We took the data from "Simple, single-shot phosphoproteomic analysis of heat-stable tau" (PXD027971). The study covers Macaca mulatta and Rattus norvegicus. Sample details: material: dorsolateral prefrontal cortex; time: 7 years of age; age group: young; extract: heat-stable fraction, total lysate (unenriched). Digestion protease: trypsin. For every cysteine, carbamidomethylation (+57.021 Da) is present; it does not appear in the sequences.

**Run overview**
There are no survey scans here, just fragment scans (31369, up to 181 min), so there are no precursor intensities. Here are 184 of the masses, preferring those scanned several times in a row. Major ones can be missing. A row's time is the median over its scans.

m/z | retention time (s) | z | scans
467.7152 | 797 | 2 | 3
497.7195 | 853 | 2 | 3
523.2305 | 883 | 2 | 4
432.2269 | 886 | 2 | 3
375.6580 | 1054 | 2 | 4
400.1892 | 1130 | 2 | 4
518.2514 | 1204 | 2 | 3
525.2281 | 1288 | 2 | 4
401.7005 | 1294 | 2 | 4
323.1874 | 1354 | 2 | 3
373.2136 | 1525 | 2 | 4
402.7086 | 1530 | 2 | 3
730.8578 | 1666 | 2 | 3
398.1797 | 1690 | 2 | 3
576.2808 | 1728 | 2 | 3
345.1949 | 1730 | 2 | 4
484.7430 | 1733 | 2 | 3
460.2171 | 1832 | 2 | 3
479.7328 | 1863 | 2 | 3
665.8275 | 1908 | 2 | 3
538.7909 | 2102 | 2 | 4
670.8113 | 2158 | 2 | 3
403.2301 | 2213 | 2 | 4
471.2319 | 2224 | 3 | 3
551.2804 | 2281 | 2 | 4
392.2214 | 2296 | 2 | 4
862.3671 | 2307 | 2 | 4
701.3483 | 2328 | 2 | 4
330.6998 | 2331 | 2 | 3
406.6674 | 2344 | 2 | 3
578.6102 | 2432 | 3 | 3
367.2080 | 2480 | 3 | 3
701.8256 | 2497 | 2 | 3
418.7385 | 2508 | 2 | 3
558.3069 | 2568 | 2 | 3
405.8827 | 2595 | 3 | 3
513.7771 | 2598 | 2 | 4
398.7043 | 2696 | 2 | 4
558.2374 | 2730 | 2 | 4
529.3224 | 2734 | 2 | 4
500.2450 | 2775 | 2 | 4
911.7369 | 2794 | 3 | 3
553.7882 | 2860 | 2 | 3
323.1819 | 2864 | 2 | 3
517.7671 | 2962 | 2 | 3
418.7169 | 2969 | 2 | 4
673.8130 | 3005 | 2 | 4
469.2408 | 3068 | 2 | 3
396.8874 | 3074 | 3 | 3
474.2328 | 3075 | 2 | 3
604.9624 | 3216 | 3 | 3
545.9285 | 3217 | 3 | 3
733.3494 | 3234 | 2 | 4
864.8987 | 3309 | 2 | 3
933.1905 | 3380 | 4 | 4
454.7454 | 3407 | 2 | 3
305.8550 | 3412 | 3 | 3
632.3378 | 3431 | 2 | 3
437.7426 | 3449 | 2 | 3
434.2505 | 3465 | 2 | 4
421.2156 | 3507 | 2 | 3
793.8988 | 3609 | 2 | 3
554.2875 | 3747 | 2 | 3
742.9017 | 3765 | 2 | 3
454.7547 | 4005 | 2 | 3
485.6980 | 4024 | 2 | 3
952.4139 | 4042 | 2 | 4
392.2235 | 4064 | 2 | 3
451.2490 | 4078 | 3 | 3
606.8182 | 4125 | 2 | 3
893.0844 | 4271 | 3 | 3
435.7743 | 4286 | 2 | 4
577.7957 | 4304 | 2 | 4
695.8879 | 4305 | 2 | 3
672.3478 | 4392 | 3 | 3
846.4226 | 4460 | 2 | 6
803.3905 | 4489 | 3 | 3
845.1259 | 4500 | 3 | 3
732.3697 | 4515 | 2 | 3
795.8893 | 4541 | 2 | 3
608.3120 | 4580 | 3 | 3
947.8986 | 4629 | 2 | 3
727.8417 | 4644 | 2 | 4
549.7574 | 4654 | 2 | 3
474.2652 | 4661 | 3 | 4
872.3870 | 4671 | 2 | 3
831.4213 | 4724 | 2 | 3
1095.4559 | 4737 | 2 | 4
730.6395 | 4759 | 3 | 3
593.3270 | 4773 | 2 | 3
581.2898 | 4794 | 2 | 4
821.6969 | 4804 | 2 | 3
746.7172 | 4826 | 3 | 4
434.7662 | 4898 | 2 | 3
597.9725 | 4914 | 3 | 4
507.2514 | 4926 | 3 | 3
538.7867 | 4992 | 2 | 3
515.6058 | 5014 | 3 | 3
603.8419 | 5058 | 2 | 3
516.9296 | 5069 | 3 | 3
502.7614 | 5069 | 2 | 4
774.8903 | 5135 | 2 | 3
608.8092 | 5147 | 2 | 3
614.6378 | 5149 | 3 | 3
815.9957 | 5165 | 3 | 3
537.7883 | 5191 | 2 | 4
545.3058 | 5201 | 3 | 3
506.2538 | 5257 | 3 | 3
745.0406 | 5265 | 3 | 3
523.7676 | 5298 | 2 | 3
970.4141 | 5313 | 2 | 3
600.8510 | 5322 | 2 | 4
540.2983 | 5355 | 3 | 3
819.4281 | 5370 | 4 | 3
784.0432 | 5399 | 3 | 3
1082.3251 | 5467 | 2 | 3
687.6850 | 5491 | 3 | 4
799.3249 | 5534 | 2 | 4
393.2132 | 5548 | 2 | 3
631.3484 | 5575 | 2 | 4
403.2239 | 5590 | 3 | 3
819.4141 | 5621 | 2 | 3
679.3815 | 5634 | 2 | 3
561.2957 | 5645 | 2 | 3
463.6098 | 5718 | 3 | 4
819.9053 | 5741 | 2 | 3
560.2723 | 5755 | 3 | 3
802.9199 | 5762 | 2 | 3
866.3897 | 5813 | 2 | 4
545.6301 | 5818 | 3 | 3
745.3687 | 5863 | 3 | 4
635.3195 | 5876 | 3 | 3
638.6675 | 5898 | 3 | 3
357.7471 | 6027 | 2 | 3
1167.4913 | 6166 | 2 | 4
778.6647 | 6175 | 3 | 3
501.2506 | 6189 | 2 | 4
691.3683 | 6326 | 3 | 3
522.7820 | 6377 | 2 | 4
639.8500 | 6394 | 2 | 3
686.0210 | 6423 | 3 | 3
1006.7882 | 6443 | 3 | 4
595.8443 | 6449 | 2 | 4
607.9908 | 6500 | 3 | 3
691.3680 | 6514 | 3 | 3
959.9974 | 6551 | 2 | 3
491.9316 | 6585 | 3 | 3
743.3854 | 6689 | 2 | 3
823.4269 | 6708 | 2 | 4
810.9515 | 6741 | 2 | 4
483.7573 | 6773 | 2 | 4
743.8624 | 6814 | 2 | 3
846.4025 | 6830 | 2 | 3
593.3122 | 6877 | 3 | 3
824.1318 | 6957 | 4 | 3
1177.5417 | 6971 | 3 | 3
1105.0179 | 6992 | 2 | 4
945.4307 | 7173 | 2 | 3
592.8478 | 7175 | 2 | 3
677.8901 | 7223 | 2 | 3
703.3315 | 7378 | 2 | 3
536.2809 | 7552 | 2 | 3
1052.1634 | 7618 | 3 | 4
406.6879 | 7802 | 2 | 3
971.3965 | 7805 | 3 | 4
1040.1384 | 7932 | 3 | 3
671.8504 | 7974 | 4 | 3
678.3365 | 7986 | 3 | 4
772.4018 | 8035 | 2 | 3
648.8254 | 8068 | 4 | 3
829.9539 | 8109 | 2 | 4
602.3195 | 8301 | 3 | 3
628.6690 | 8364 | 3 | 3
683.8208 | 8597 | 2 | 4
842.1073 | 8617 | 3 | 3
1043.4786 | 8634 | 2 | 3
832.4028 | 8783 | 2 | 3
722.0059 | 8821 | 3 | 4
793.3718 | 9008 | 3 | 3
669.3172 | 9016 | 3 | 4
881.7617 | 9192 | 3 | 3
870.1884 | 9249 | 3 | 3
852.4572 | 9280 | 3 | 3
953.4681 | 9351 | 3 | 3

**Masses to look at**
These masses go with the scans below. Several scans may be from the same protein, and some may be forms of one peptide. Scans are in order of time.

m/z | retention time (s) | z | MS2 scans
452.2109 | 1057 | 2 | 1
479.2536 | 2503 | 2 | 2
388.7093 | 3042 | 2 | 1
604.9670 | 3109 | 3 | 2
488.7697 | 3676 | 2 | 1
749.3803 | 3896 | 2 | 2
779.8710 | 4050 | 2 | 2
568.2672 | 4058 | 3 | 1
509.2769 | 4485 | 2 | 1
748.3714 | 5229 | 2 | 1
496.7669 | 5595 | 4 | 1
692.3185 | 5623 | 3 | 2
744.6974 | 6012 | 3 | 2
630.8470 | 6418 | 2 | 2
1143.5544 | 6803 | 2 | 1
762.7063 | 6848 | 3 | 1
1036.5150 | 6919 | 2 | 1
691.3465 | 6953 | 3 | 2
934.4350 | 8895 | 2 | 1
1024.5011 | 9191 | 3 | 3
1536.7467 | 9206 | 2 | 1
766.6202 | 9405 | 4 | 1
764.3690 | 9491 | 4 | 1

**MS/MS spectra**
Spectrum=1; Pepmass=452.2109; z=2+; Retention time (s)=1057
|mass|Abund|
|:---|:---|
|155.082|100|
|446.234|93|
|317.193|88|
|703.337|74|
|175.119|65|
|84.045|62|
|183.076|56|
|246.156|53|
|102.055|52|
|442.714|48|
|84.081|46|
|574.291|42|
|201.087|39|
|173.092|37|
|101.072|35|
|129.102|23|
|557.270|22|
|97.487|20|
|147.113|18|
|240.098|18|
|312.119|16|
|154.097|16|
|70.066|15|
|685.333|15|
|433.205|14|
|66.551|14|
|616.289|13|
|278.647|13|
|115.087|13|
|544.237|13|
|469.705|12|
Suggested sequence: EAEQEAAR
Estimated confidence: high
Protein: Plectin (PLEC, F7ABN9)
Assigned peaks: 446.23 y4; 317.19 y3; 703.34 y6; 175.12 y1; 84.05 imm(E-H2O); 183.08 b2-H2O; 246.16 y2; 102.06 a1; 574.29 y5; 201.09 b2; 173.09 a2; 101.07 imm(Q); 557.27 y5-NH3; 312.12 b3-H2O; 685.33 y6-H2O; 278.65 y5-H2O 2+

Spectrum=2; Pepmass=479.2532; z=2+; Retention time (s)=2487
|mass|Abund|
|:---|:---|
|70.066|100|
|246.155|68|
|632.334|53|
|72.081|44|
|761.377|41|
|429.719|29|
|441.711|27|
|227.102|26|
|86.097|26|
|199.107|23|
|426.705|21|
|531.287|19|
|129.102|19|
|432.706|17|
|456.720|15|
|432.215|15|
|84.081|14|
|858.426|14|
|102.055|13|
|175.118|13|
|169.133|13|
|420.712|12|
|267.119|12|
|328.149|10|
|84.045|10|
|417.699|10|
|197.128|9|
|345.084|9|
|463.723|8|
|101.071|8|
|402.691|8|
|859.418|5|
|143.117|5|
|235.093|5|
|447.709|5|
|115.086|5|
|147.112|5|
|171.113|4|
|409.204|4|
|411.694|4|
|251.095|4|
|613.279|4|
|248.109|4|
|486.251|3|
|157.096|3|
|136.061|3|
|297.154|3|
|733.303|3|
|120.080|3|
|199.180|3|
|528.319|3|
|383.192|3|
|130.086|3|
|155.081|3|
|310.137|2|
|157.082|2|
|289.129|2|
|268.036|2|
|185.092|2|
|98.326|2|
Suggested sequence: VPETVADAR
Estimated confidence: high
Protein: Adrenal ferredoxin (FDX1, I0FKM4)
Assigned peaks: 70.07 imm(P); 246.16 y2; 632.33 y6; 72.08 imm(V); 761.38 y7; 429.72 y8 2+; 227.10 int. PE; 199.11 int. PE-CO; 531.29 y5; 432.22 y4; 858.43 y8; 102.06 imm(E); 175.12 y1; 169.13 a2; 420.71 y8-H2O 2+; 328.15 int. PET; 84.05 imm(E-H2O); 197.13 b2; 143.12 int. VA-CO; 171.11 int. VA; 409.20 b4-H2O; 613.28 int. PETVAD; 310.14 int. PET-H2O

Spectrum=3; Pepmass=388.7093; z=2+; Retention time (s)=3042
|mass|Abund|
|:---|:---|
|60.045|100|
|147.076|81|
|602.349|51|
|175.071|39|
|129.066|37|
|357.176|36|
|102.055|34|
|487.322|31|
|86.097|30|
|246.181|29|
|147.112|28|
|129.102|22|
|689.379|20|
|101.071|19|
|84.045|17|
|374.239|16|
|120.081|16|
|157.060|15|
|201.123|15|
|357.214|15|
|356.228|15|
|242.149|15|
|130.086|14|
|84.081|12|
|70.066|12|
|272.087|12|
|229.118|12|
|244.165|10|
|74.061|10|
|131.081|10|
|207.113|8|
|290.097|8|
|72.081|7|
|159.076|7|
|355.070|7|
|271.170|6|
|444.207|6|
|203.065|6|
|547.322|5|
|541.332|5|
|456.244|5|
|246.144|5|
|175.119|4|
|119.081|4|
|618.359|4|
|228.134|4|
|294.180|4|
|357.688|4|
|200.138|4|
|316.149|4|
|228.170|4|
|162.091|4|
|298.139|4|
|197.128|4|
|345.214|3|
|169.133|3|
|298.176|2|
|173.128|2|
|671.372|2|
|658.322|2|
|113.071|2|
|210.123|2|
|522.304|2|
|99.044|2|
Suggested sequence: SSDLINK
Estimated confidence: high
Protein: KIAA1549 (KIAA1549, F7HS00)
Assigned peaks: 60.05 a1; 147.08 a2; 602.35 y5; 175.07 b2; 487.32 y4; 86.10 imm(L/I); 147.11 y1; 129.10 y1-H2O; 689.38 y6; 374.24 y3; 157.06 b2-H2O; 201.12 int. DL-CO; 357.21 y3-NH3; 356.23 y3-H2O; 130.09 y1-NH3; 84.08 imm(K-NH3); 272.09 b3-H2O; 229.12 int. DL; 244.17 y4 2+; 290.10 b3; 203.07 int. SD; 456.24 int. DLIN; 228.13 int. IN; 200.14 int. IN-CO; 316.15 int. SDL; 298.14 int. SDL-H2O; 671.37 y6-H2O

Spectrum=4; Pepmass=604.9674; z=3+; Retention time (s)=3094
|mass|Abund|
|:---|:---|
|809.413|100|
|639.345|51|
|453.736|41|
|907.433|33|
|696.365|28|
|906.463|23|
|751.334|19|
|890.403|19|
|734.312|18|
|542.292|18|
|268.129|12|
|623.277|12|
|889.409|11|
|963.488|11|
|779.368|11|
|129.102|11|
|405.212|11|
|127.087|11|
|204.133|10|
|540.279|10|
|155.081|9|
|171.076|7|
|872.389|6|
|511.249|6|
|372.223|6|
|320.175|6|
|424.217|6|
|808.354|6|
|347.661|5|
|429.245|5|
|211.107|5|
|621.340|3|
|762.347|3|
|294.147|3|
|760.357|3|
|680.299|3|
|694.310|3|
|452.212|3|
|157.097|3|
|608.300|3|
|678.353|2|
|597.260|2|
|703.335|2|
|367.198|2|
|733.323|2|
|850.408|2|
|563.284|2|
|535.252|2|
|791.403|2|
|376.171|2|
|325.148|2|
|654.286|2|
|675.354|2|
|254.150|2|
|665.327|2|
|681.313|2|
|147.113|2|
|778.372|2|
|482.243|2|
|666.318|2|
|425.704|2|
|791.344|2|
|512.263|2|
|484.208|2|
Suggested sequence: no peptide assigned

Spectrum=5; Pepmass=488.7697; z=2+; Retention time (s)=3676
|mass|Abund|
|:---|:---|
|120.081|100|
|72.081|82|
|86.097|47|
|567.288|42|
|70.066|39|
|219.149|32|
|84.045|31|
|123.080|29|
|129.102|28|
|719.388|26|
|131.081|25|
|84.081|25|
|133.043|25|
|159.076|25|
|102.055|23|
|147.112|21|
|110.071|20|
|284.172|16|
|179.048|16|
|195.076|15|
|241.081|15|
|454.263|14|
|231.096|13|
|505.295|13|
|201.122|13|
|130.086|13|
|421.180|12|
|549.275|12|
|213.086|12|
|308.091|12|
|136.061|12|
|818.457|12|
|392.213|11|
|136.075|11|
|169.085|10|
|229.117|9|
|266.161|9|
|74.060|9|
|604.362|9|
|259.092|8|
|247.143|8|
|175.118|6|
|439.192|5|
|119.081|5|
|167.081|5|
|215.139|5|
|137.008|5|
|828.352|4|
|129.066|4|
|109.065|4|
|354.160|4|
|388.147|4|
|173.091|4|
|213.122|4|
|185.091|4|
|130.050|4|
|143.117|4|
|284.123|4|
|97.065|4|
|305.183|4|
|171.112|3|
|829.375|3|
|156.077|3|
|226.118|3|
Suggested sequence: SAVDVISSAK
Estimated confidence: high
Protein: Ankyrin-3 (EGK_19834, G7N2F0)
Assigned peaks: 72.08 imm(V); 86.10 imm(L/I); 129.10 y1-H2O; 719.39 y7; 131.08 a2; 84.08 imm(K-NH3); 159.08 b2; 147.11 y1; 505.30 y5; 201.12 y2-NH3; 130.09 y1-NH3; 818.46 y8; 392.21 y4; 604.36 y6; 305.18 y3

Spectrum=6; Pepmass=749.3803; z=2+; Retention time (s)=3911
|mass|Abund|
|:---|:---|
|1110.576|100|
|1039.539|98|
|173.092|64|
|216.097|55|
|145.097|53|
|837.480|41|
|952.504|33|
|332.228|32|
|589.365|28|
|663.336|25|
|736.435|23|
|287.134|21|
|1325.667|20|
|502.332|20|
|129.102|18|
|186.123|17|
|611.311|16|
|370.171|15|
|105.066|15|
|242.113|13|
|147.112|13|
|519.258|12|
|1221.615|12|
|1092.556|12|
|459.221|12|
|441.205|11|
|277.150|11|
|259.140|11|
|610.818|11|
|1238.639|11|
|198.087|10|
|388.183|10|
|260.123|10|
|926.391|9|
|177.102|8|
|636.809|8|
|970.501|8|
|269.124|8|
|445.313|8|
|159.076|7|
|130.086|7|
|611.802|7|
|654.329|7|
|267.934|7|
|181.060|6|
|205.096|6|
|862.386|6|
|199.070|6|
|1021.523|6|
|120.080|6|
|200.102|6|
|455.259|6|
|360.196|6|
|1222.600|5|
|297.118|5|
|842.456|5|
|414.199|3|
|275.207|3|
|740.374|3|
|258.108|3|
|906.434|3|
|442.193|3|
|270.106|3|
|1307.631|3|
Suggested sequence: TASQASDTFSGIGKK
Estimated confidence: high
Protein: Adipose specific 2 (C10orf116, F7H4Y0)
Assigned peaks: 1110.58 y11; 1039.54 y10; 173.09 b2; 216.10 int. SQ; 145.10 a2; 837.48 y8; 952.50 y9; 332.23 y3; 589.37 y6; 663.34 y13 2+; 736.44 y7; 287.13 int. ASQ; 1325.67 y13; 502.33 y5; 129.10 y1-H2O; 186.12 int. GK; 611.31 y12-NH3 2+; 370.17 b4-H2O; 242.11 b3-H2O; 147.11 y1; 1221.62 y12-NH3; 1092.56 y11-H2O; 459.22 b5; 441.21 b5-H2O; 610.82 y12-H2O 2+; 1238.64 y12; 198.09 int. SQ-H2O; 388.18 b4; 260.12 b3; 269.12 int. ASQ-H2O; 445.31 y4; 159.08 int. AS; 130.09 y1-NH3; 654.33 y13-H2O 2+; 1021.52 y10-H2O; 120.08 imm(F); 200.10 int. QA; 275.21 y2; 740.37 precursor-H2O 2+; 442.19 b5-NH3

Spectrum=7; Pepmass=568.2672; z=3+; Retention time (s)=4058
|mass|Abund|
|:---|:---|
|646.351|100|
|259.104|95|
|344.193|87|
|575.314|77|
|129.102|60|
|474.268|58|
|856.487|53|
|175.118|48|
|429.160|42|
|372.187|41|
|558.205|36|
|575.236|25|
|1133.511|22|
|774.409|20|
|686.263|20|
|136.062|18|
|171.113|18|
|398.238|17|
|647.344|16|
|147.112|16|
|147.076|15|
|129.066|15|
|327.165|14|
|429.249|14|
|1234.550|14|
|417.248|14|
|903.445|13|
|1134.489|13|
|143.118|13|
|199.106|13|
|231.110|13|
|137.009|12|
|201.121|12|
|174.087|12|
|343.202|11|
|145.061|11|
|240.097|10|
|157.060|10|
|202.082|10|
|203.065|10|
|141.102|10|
Suggested sequence: SGGGIPTDDEQATGLER
Estimated confidence: high
Protein: Cytochrome c oxidase subunit 5B, mitochondrial (LOC707227, A0A5F8A157)
Assigned peaks: 646.35 y6; 259.10 b4; 344.19 a5; 575.31 y5; 474.27 y4; 175.12 y1; 429.16 int. PTDD; 372.19 b5; 558.21 int. PTDDE; 1133.51 y10; 774.41 y7; 686.26 int. PTDDEQ; 171.11 int. GI; 1234.55 y11; 417.25 y3; 903.45 y8; 143.12 int. GI-CO; 199.11 int. PT; 231.11 a4; 174.09 a3; 145.06 b2; 202.08 b3

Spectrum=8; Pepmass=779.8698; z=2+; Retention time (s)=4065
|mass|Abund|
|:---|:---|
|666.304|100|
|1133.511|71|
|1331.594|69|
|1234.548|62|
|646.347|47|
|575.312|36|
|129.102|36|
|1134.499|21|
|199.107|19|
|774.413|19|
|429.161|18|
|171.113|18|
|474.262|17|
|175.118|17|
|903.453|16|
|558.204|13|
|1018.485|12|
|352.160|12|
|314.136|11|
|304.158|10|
Compared with scan 7, this peptide measures about 144.05 Da lighter. Recurring here: scan 7's y1, y4, y5, y6, y7, y8, y10 and y11.
Suggested sequence: GGIPTDDEQATGLER
Estimated confidence: high
Protein: Cytochrome c oxidase subunit 5B, mitochondrial (LOC707227, A0A5F8A157)
Assigned peaks: 666.30 y12 2+; 1133.51 y10; 1331.59 y12; 1234.55 y11; 646.35 y6; 575.31 y5; 199.11 int. PT; 774.41 y7; 429.16 int. PTDD; 171.11 int. GI; 474.26 y4; 175.12 y1; 903.45 y8; 558.20 int. PTDDE; 1018.49 y9; 314.14 int. PTD; 304.16 y2

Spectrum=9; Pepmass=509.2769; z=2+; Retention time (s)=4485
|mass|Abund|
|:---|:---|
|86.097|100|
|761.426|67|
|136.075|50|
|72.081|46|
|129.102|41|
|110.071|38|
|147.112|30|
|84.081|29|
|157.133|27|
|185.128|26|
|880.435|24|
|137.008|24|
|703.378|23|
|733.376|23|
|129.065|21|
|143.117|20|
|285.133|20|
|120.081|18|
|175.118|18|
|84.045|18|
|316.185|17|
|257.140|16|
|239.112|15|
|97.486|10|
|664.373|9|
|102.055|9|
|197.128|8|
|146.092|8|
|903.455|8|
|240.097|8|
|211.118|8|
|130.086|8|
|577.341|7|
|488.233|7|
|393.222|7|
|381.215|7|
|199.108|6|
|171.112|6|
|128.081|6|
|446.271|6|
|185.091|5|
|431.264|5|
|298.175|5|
Suggested sequence: QQPSALFAR
Estimated confidence: high
Protein: Centriole, cilia and spindle associated protein (CCSAP, F6SB46)
Assigned peaks: 86.10 imm(L/I); 761.43 y7; 120.08 imm(F); 175.12 y1; 84.05 imm(Q-NH3); 239.11 b2-H2O; 664.37 y6; 240.10 b2-NH3; 577.34 y5; 393.22 y3; 381.22 y7 2+

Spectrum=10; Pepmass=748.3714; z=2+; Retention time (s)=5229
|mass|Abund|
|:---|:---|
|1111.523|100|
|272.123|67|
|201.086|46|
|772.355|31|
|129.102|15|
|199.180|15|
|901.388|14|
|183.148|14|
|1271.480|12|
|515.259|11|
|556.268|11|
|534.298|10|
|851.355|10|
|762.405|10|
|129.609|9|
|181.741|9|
Suggested sequence: AEALPLEAADEGGPR
Estimated confidence: fairly high
Protein: Hyperpolarization activated cyclic nucleotide gated potassium and sodium channel 2 (HCN2, F7EIQ2)
Assigned peaks: 1111.52 y11; 272.12 b3; 201.09 b2; 772.36 y8; 901.39 y9; 515.26 y5; 556.27 y11 2+

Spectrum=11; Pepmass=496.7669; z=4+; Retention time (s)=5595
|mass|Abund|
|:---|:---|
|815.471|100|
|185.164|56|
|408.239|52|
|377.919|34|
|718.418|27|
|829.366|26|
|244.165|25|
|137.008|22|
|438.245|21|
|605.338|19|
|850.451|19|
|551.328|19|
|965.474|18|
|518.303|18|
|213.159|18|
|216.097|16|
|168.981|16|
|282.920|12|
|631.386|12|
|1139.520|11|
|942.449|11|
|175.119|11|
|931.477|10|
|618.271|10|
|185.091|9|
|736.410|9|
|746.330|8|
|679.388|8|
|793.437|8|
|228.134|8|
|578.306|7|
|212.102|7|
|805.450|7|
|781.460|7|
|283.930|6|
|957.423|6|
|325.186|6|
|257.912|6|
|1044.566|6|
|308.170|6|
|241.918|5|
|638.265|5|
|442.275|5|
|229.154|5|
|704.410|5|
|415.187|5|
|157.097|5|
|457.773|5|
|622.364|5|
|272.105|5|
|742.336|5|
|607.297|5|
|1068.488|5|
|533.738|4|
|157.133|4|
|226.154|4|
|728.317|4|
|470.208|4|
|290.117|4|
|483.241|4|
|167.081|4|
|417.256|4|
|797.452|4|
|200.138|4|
Suggested sequence: GASGTKEDPNLVPSITNKR
Estimated confidence: high
Protein: Cytochrome c oxidase subunit 5B, mitochondrial (LOC707227, A0A5F8A157)
Assigned peaks: 815.47 y7; 408.24 y7 2+; 718.42 y6; 518.30 y4; 216.10 b3; 631.39 y5; 175.12 y1; 746.33 b8; 957.42 b10; 325.19 int. PNL; 457.77 y8 2+; 728.32 b8-H2O; 470.21 b10-H2O 2+; 417.26 y3; 797.45 y7-H2O

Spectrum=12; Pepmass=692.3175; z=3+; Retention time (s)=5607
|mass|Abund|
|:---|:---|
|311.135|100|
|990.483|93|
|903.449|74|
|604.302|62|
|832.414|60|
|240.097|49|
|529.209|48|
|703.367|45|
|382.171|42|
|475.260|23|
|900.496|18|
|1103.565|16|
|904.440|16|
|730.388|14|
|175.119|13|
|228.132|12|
Suggested sequence: [-17.0265]-QQAAM[+15.9949]GSQGNLSAEVEQATR
Estimated confidence: high
Protein: V-type proton ATPase subunit G 2 (ATP6V1G2, Q5TM18)
Assigned peaks: 311.14 b3; 990.48 y9; 903.45 y8; 604.30 y5; 832.41 y7; 240.10 b2; 529.21 b5; 703.37 y6; 382.17 b4; 475.26 y4; 1103.57 y10; 175.12 y1; 228.13 int. NL

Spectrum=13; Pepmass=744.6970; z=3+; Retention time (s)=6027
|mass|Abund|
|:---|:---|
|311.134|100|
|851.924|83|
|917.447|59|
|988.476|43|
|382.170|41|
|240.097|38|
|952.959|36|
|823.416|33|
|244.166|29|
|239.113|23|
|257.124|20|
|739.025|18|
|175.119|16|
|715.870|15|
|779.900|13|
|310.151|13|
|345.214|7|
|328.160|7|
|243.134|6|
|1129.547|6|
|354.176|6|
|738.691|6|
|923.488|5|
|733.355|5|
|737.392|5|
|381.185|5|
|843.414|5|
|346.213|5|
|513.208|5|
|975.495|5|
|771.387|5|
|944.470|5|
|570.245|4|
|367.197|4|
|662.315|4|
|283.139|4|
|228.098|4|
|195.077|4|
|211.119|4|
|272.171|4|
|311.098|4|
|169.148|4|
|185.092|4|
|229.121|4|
Suggested sequence: QQAAMGSQGNLSAEVEQATRR
Estimated confidence: fairly high
Protein: V-type proton ATPase subunit G 2 (ATP6V1G2, Q5TM18)
Assigned peaks: 311.13 b3-NH3; 851.92 y16 2+; 917.45 y17 2+; 988.48 y19 2+; 382.17 b4-NH3; 240.10 b2-NH3; 952.96 y18 2+; 823.42 y15 2+; 239.11 b2-H2O; 257.12 b2; 739.03 precursor-NH3 3+; 175.12 y1; 715.87 y13 2+; 779.90 y14 2+; 310.15 b3-H2O; 328.16 b3; 1129.55 y10-NH3; 738.69 precursor-H2O 3+; 381.19 b4-H2O; 843.41 y16-NH3 2+; 513.21 b5-NH3; 771.39 y14-NH3 2+

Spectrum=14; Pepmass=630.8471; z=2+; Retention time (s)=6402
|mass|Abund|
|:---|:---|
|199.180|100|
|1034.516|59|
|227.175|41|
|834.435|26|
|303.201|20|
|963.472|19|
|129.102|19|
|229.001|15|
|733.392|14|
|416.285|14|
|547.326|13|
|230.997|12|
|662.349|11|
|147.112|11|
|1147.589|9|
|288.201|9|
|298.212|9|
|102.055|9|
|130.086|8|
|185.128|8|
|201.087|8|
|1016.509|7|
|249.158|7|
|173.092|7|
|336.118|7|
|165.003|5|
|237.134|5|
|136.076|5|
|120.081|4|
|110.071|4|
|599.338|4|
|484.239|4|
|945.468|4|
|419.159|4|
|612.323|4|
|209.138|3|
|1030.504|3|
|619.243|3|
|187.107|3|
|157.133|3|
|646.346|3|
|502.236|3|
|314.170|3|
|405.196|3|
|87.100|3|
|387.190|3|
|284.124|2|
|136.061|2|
Suggested sequence: LLAETADMIGVK
Estimated confidence: high
Protein: Calcium-binding protein 1 (Cabp1, O88751, Rattus norvegicus)
Assigned peaks: 199.18 a2; 1034.52 y10; 227.18 b2; 834.44 y8; 303.20 y3; 963.47 y9; 129.10 y1-H2O; 733.39 y7; 416.29 y4; 547.33 y5; 662.35 y6; 147.11 y1; 1147.59 y11; 298.21 b3; 102.06 imm(E); 130.09 y1-NH3; 185.13 int. LA; 201.09 int. AE; 1016.51 y10-H2O; 173.09 int. TA; 599.34 b6; 945.47 y9-H2O; 419.16 int. TADM; 157.13 int. LA-CO; 314.17 int. LAE

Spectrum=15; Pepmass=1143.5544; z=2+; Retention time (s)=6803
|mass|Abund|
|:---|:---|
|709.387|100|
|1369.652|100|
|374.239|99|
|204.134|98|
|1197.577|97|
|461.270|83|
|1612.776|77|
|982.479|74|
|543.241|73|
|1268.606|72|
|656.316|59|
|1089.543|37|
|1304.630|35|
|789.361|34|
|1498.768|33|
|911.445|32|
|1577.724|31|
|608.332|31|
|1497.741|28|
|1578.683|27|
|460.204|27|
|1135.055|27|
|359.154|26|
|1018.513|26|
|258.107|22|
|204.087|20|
Suggested sequence: TTQETIDKTASQASDTFSGIGK
Estimated confidence: high
Protein: Adipose specific 2 (C10orf116, F7H4Y0)
Assigned peaks: 709.39 y7; 1369.65 y14; 374.24 y4; 204.13 y2; 1197.58 y12; 461.27 y5; 1612.78 y16; 982.48 y10; 543.24 b5-H2O; 1268.61 y13; 656.32 b6-H2O; 1089.54 b10; 1304.63 b12; 789.36 b7; 911.45 y9; 1577.72 b15; 608.33 y6; 1497.74 y15; 460.20 b4; 1135.06 precursor-NH3 2+; 359.15 int. TQE; 1018.51 b9; 258.11 int. QE

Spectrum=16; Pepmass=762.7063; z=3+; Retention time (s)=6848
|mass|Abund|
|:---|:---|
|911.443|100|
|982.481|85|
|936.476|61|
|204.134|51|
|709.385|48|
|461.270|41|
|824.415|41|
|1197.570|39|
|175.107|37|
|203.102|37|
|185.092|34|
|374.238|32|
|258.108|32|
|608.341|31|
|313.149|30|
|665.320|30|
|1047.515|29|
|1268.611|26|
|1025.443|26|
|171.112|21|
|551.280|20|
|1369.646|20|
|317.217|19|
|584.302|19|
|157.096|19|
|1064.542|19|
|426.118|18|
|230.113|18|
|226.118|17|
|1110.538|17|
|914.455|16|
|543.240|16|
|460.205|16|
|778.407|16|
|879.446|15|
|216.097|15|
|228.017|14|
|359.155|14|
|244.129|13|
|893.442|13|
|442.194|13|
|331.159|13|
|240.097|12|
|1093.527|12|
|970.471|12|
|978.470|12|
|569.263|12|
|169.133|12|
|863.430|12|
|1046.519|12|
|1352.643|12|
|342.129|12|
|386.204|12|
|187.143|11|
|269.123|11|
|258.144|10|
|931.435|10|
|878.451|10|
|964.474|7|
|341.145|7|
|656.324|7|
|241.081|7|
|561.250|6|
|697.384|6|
Same neutral mass as scan 15, in a different charge state. Shared peaks include that scan's y5, y6, y7, y9, y10, y12, y13 and y14.
Suggested sequence: TTQETIDKTASQASDTFSGIGK
Estimated confidence: high
Protein: Adipose specific 2 (C10orf116, F7H4Y0)
Assigned peaks: 911.44 y9; 982.48 y10; 204.13 y2; 709.39 y7; 461.27 y5; 824.42 y8; 1197.57 y12; 175.11 a2; 203.10 b2; 185.09 b2-H2O; 374.24 y4; 258.11 int. QE; 608.34 y6; 313.15 b3-H2O; 1268.61 y13; 171.11 int. GI; 1369.65 y14; 317.22 y3; 230.11 int. TQ; 1110.54 y11; 543.24 b5-H2O; 460.21 b4; 216.10 int. SQ; 359.16 int. TQE; 244.13 int. DK; 893.44 y9-H2O; 442.19 b4-H2O; 331.16 b3; 240.10 int. QE-H2O; 978.47 y19 2+; 863.43 y17 2+; 258.14 int. SGI; 964.47 y10-H2O; 341.15 int. TQE-H2O; 656.32 b6-H2O; 561.25 b5

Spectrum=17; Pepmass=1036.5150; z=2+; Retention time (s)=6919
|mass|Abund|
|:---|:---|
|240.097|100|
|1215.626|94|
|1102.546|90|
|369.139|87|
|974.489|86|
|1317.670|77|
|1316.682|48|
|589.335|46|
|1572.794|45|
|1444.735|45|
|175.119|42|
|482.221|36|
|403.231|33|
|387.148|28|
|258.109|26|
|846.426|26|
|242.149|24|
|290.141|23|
Suggested sequence: EQELQQTLQQEQSVLDR
Estimated confidence: high
Protein: Plectin (PLEC, F7ABN9)
Assigned peaks: 240.10 b2-H2O; 1215.63 y10; 1102.55 y9; 369.14 b3-H2O; 974.49 y8; 1316.68 y11; 589.34 y5; 1572.79 y13; 1444.74 y12; 175.12 y1; 482.22 b4-H2O; 403.23 y3; 387.15 b3; 258.11 b2; 846.43 y7; 242.15 int. LQ; 290.14 y2

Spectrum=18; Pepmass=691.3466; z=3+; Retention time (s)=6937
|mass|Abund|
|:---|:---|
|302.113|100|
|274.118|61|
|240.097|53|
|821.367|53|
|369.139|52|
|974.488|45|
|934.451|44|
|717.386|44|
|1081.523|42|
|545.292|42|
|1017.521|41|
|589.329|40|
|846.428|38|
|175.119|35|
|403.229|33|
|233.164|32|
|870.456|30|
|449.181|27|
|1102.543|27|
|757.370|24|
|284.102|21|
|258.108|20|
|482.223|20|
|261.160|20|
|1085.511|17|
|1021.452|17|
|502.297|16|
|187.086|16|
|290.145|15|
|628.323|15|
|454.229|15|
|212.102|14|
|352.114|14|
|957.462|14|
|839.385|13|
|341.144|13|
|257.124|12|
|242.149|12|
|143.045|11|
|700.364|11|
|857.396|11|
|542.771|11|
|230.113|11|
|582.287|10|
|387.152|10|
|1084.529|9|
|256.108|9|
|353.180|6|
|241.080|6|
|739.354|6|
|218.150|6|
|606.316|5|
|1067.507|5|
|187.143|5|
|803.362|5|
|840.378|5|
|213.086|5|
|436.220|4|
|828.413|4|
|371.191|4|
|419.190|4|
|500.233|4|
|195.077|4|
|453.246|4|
The same neutral mass as scan 17, at another charge and at about the same time. Recurring here: that scan's b3, y1, y2, y3, y5, y7, y8 and y9.
Suggested sequence: EQELQQTLQQEQSVLDR
Estimated confidence: high
Protein: Plectin (PLEC, F7ABN9)
Assigned peaks: 240.10 b2-H2O; 369.14 b3-H2O; 974.49 y8; 717.39 y6; 1081.52 b9-NH3; 589.33 y5; 846.43 y7; 175.12 y1; 403.23 y3; 1102.54 y9; 258.11 b2; 482.22 b4-H2O; 1085.51 y9-NH3; 502.30 y4; 290.15 y2; 957.46 y8-NH3; 839.39 b7-H2O; 257.12 int. QQ; 242.15 int. LQ; 700.36 y6-NH3; 857.40 b7; 542.77 y9-H2O 2+; 230.11 a2; 387.15 b3; 1084.53 y9-H2O; 353.18 int. QEL-H2O; 241.08 b2-NH3; 840.38 b7-NH3; 828.41 y7-H2O; 371.19 int. QEL; 500.23 b4
Probably co-isolated: DWFIEM[+15.9949]PTEAK [z=2] - 218.15 y2; 302.11 b2; 449.18 b3; 545.29 y5; 821.37 y7; 934.45 y8

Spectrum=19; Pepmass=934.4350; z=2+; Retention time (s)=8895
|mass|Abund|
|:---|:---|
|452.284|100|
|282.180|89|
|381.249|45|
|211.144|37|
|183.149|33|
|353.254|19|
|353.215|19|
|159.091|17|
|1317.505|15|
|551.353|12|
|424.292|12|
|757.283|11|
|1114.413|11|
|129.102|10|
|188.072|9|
Suggested sequence: AVPLAVPADDGWDNQNW
Estimated confidence: low
Protein: ADP-ribosylation factor GTPase-activating protein 1 (ARFGAP1, F7AMI0), if the peptide is right
Assigned peaks: 452.28 b5; 282.18 int. PLA; 381.25 b4; 211.14 int. PL; 183.15 int. PL-CO; 353.25 a4; 159.09 imm(W); 1317.51 y11; 551.35 b6; 424.29 a5

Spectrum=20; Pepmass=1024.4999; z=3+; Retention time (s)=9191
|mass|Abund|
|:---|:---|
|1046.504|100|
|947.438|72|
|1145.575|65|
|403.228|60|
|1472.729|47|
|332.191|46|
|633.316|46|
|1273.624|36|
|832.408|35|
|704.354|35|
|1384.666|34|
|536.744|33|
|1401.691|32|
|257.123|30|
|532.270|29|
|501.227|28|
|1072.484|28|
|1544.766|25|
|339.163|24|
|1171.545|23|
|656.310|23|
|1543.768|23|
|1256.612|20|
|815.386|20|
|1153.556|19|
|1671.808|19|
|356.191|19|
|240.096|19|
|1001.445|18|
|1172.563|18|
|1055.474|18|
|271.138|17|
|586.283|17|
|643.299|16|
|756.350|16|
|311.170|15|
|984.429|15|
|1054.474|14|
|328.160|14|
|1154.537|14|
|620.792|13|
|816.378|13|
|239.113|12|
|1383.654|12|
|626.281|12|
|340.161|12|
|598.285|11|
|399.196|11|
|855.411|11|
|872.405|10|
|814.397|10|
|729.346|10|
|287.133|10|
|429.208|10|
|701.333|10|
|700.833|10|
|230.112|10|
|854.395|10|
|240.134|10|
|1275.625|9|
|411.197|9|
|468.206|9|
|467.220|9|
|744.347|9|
Suggested sequence: QQVEGTTQEAVSAAGAAAQQVVDQATEAGQK
Estimated confidence: high
Protein: a variant or close relative of Adipose specific 2 (C10orf116, F7H4Y0)
Assigned peaks: 1046.50 y10; 947.44 y9; 1145.58 y11; 403.23 y4; 1472.73 y14; 332.19 y3; 633.32 y6; 1273.62 y12; 832.41 y8; 704.35 y7; 1384.67 y13-NH3; 1401.69 y13; 257.12 b2; 532.27 y5; 1072.48 b10; 1544.77 y15 13C; 339.16 b3-NH3; 1171.55 b11; 1543.77 y15; 1256.61 y12-NH3; 815.39 y8-NH3; 1671.81 y17; 356.19 b3; 240.10 b2-NH3; 1001.45 b9; 1055.47 b10-H2O 13C; 271.14 int. AAQ; 643.30 b6; 984.43 b9-NH3; 1054.47 b10-H2O; 328.16 int. AQQ; 1154.54 b11-NH3; 239.11 b2-H2O; 399.20 int. AAQQ; 872.41 b8; 814.40 y8-H2O; 287.13 int. SAAG; 230.11 int. TQ; 854.40 b8-H2O; 468.21 b4-NH3; 467.22 b4-H2O; 744.35 b7

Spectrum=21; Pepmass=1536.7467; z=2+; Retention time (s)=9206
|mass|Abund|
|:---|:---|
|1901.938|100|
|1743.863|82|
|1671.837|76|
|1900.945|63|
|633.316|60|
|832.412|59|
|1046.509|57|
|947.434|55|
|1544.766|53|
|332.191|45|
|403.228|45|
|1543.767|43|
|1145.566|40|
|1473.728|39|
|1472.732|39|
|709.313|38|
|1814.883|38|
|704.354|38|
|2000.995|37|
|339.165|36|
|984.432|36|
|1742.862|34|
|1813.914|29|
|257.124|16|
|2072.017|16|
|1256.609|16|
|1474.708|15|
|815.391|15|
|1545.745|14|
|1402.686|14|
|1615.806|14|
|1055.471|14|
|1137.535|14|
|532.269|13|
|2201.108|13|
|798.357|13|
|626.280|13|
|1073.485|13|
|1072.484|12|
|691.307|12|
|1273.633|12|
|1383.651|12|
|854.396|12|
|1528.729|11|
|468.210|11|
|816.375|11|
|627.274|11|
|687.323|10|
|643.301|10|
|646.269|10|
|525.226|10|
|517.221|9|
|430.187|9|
Suggested sequence: QQVEGTTQEAVSAAGAAAQQVVDQATEAGQK isolated at M+1
Estimated confidence: fairly high
Protein: a variant or close relative of Adipose specific 2 (C10orf116, F7H4Y0)
Assigned peaks: 1901.94 y20 13C; 1743.86 y18 13C; 1671.84 y17; 1900.95 y20; 633.32 y6; 832.41 y8; 1046.51 y10; 947.43 y9; 1544.77 y15 13C; 332.19 y3; 403.23 y4; 1543.77 y15; 1145.57 y11; 1473.73 y14 13C; 1472.73 y14; 704.35 y7; 339.17 b3-NH3; 984.43 b9-NH3; 1742.86 y18; 1813.91 y19; 257.12 b2; 1256.61 y12-NH3; 815.39 y8-NH3; 1055.47 b10-NH3; 532.27 y5; 626.28 b6-NH3; 1073.49 b10 13C; 1072.48 b10; 1273.63 y12; 854.40 b8-H2O; 1528.73 b16; 468.21 b4-NH3; 687.32 y7-NH3; 643.30 b6; 525.23 b5-NH3

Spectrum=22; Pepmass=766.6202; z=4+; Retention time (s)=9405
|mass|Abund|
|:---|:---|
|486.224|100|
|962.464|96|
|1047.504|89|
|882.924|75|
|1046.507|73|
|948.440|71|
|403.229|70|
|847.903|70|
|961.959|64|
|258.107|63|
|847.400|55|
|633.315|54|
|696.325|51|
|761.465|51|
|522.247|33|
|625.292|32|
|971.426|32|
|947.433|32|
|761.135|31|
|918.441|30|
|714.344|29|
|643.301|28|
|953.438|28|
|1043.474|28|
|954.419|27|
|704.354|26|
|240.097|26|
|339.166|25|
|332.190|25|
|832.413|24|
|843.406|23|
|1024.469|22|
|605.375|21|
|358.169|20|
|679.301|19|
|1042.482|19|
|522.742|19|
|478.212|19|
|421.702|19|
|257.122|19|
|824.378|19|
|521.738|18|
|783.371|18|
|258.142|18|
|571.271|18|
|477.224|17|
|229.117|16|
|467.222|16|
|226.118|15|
Suggested sequence: no peptide assigned

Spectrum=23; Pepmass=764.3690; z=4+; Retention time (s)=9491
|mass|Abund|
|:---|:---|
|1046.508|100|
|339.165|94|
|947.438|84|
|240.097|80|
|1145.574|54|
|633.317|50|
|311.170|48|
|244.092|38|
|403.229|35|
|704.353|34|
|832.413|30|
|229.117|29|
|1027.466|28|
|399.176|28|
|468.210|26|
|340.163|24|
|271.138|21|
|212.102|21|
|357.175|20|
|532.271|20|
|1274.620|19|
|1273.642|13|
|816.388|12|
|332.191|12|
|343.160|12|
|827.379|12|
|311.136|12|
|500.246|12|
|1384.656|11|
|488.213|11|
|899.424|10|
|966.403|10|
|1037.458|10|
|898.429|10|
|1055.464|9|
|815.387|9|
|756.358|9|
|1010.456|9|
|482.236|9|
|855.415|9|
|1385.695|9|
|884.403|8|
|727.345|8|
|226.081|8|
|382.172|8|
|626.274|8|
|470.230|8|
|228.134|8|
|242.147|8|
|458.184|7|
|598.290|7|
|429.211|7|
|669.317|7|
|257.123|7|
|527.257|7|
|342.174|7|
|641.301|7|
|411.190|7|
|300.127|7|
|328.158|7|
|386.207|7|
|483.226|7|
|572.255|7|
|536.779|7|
Against scan 20, the neutral mass is about 17.03 Da lighter. Shared peaks include scan 20's y5, y6, y7, y8, y9, y10, y11 and y12. Moved by the same mass: scan 20's b2 to 240.10, b3 to 339.17, b6 to 626.27, b10 to 1055.46.
Suggested sequence: [-17.0265]-QQVEGTTQEAVSAAGAAAQQVVDQATEAGQK
Estimated confidence: high
Protein: a variant or close relative of Adipose specific 2 (C10orf116, F7H4Y0)
Assigned peaks: 1046.51 y10; 339.17 b3; 947.44 y9; 240.10 b2; 1145.57 y11; 633.32 y6; 311.17 a3; 244.09 int. DQ; 403.23 y4; 704.35 y7; 832.41 y8; 229.12 int. VE; 1027.47 a10; 468.21 b4; 271.14 int. AAQ; 212.10 a2; 357.18 int. QVE; 532.27 y5; 1273.64 y12; 332.19 y3; 343.16 int. VDQ; 1384.66 y13-NH3; 1037.46 b10-H2O; 1055.46 b10; 815.39 y8-NH3; 626.27 b6; 228.13 int. QV; 257.12 int. QQ; 342.17 int. AAAQ; 328.16 int. AQQ

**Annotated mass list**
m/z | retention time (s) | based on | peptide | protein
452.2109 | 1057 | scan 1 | EAEQEAAR | PLEC
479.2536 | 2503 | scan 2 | VPETVADAR | FDX1
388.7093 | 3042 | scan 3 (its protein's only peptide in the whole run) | SSDLINK | KIAA1549 (F7HS00) (rests on one peptide)
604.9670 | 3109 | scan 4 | unlabelled | -
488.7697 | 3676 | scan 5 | SAVDVISSAK | Ankyrin-3 (G7N2F0)
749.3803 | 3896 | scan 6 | TASQASDTFSGIGKK | C10orf116
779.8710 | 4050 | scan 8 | GGIPTDDEQATGLER | Cytochrome c oxidase subunit 5B, mitochondrial (A0A5F8A157)
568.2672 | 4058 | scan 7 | SGGGIPTDDEQATGLER | Cytochrome c oxidase subunit 5B, mitochondrial (A0A5F8A157)
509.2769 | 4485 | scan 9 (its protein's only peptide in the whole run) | QQPSALFAR | CCSAP (rests on one peptide)
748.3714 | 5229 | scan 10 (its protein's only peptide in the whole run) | AEALPLEAADEGGPR | HCN2 (rests on one peptide)
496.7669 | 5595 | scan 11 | GASGTKEDPNLVPSITNKR | Cytochrome c oxidase subunit 5B, mitochondrial (A0A5F8A157)
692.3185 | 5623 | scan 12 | [-17.0265]-QQAAM[+15.9949]GSQGNLSAEVEQATR | ATP6V1G2
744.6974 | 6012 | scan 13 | QQAAMGSQGNLSAEVEQATRR | ATP6V1G2
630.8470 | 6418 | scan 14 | LLAETADMIGVK | Cabp1
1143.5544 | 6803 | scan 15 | TTQETIDKTASQASDTFSGIGK | C10orf116
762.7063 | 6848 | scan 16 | TTQETIDKTASQASDTFSGIGK | C10orf116
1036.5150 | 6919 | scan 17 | EQELQQTLQQEQSVLDR | PLEC
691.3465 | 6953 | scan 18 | EQELQQTLQQEQSVLDR | PLEC
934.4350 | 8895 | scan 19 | AVPLAVPADDGWDNQNW (uncertain) | ARFGAP1, if the peptide is right
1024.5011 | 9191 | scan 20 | QQVEGTTQEAVSAAGAAAQQVVDQATEAGQK | a variant or close relative of C10orf116
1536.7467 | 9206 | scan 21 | QQVEGTTQEAVSAAGAAAQQVVDQATEAGQK isolated at M+1 | a variant or close relative of C10orf116
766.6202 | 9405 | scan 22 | unlabelled | -
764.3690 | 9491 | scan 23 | [-17.0265]-QQVEGTTQEAVSAAGAAAQQVVDQATEAGQK | a variant or close relative of C10orf116

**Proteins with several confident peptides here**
- Scans 1, 17 and 18: 2 peptides of Plectin (PLEC, F7ABN9). These scans cover residues 2377-2393 and 2456-2463 of its 4862 residues.
- Scans 6, 15, 16, 20, 21 and 23: 3 peptides of Adipose specific 2 (C10orf116, F7H4Y0) or of its close relatives.
- Scans 7, 8 and 11: 3 peptides of Cytochrome c oxidase subunit 5B, mitochondrial (LOC707227, A0A5F8A157). These scans cover residues 86-102 and 122-140 of its 182 residues.
- Scans 12 and 13: 2 peptides of V-type proton ATPase subunit G 2 (ATP6V1G2, Q5TM18). These scans cover residues 59-79 of its 118 residues.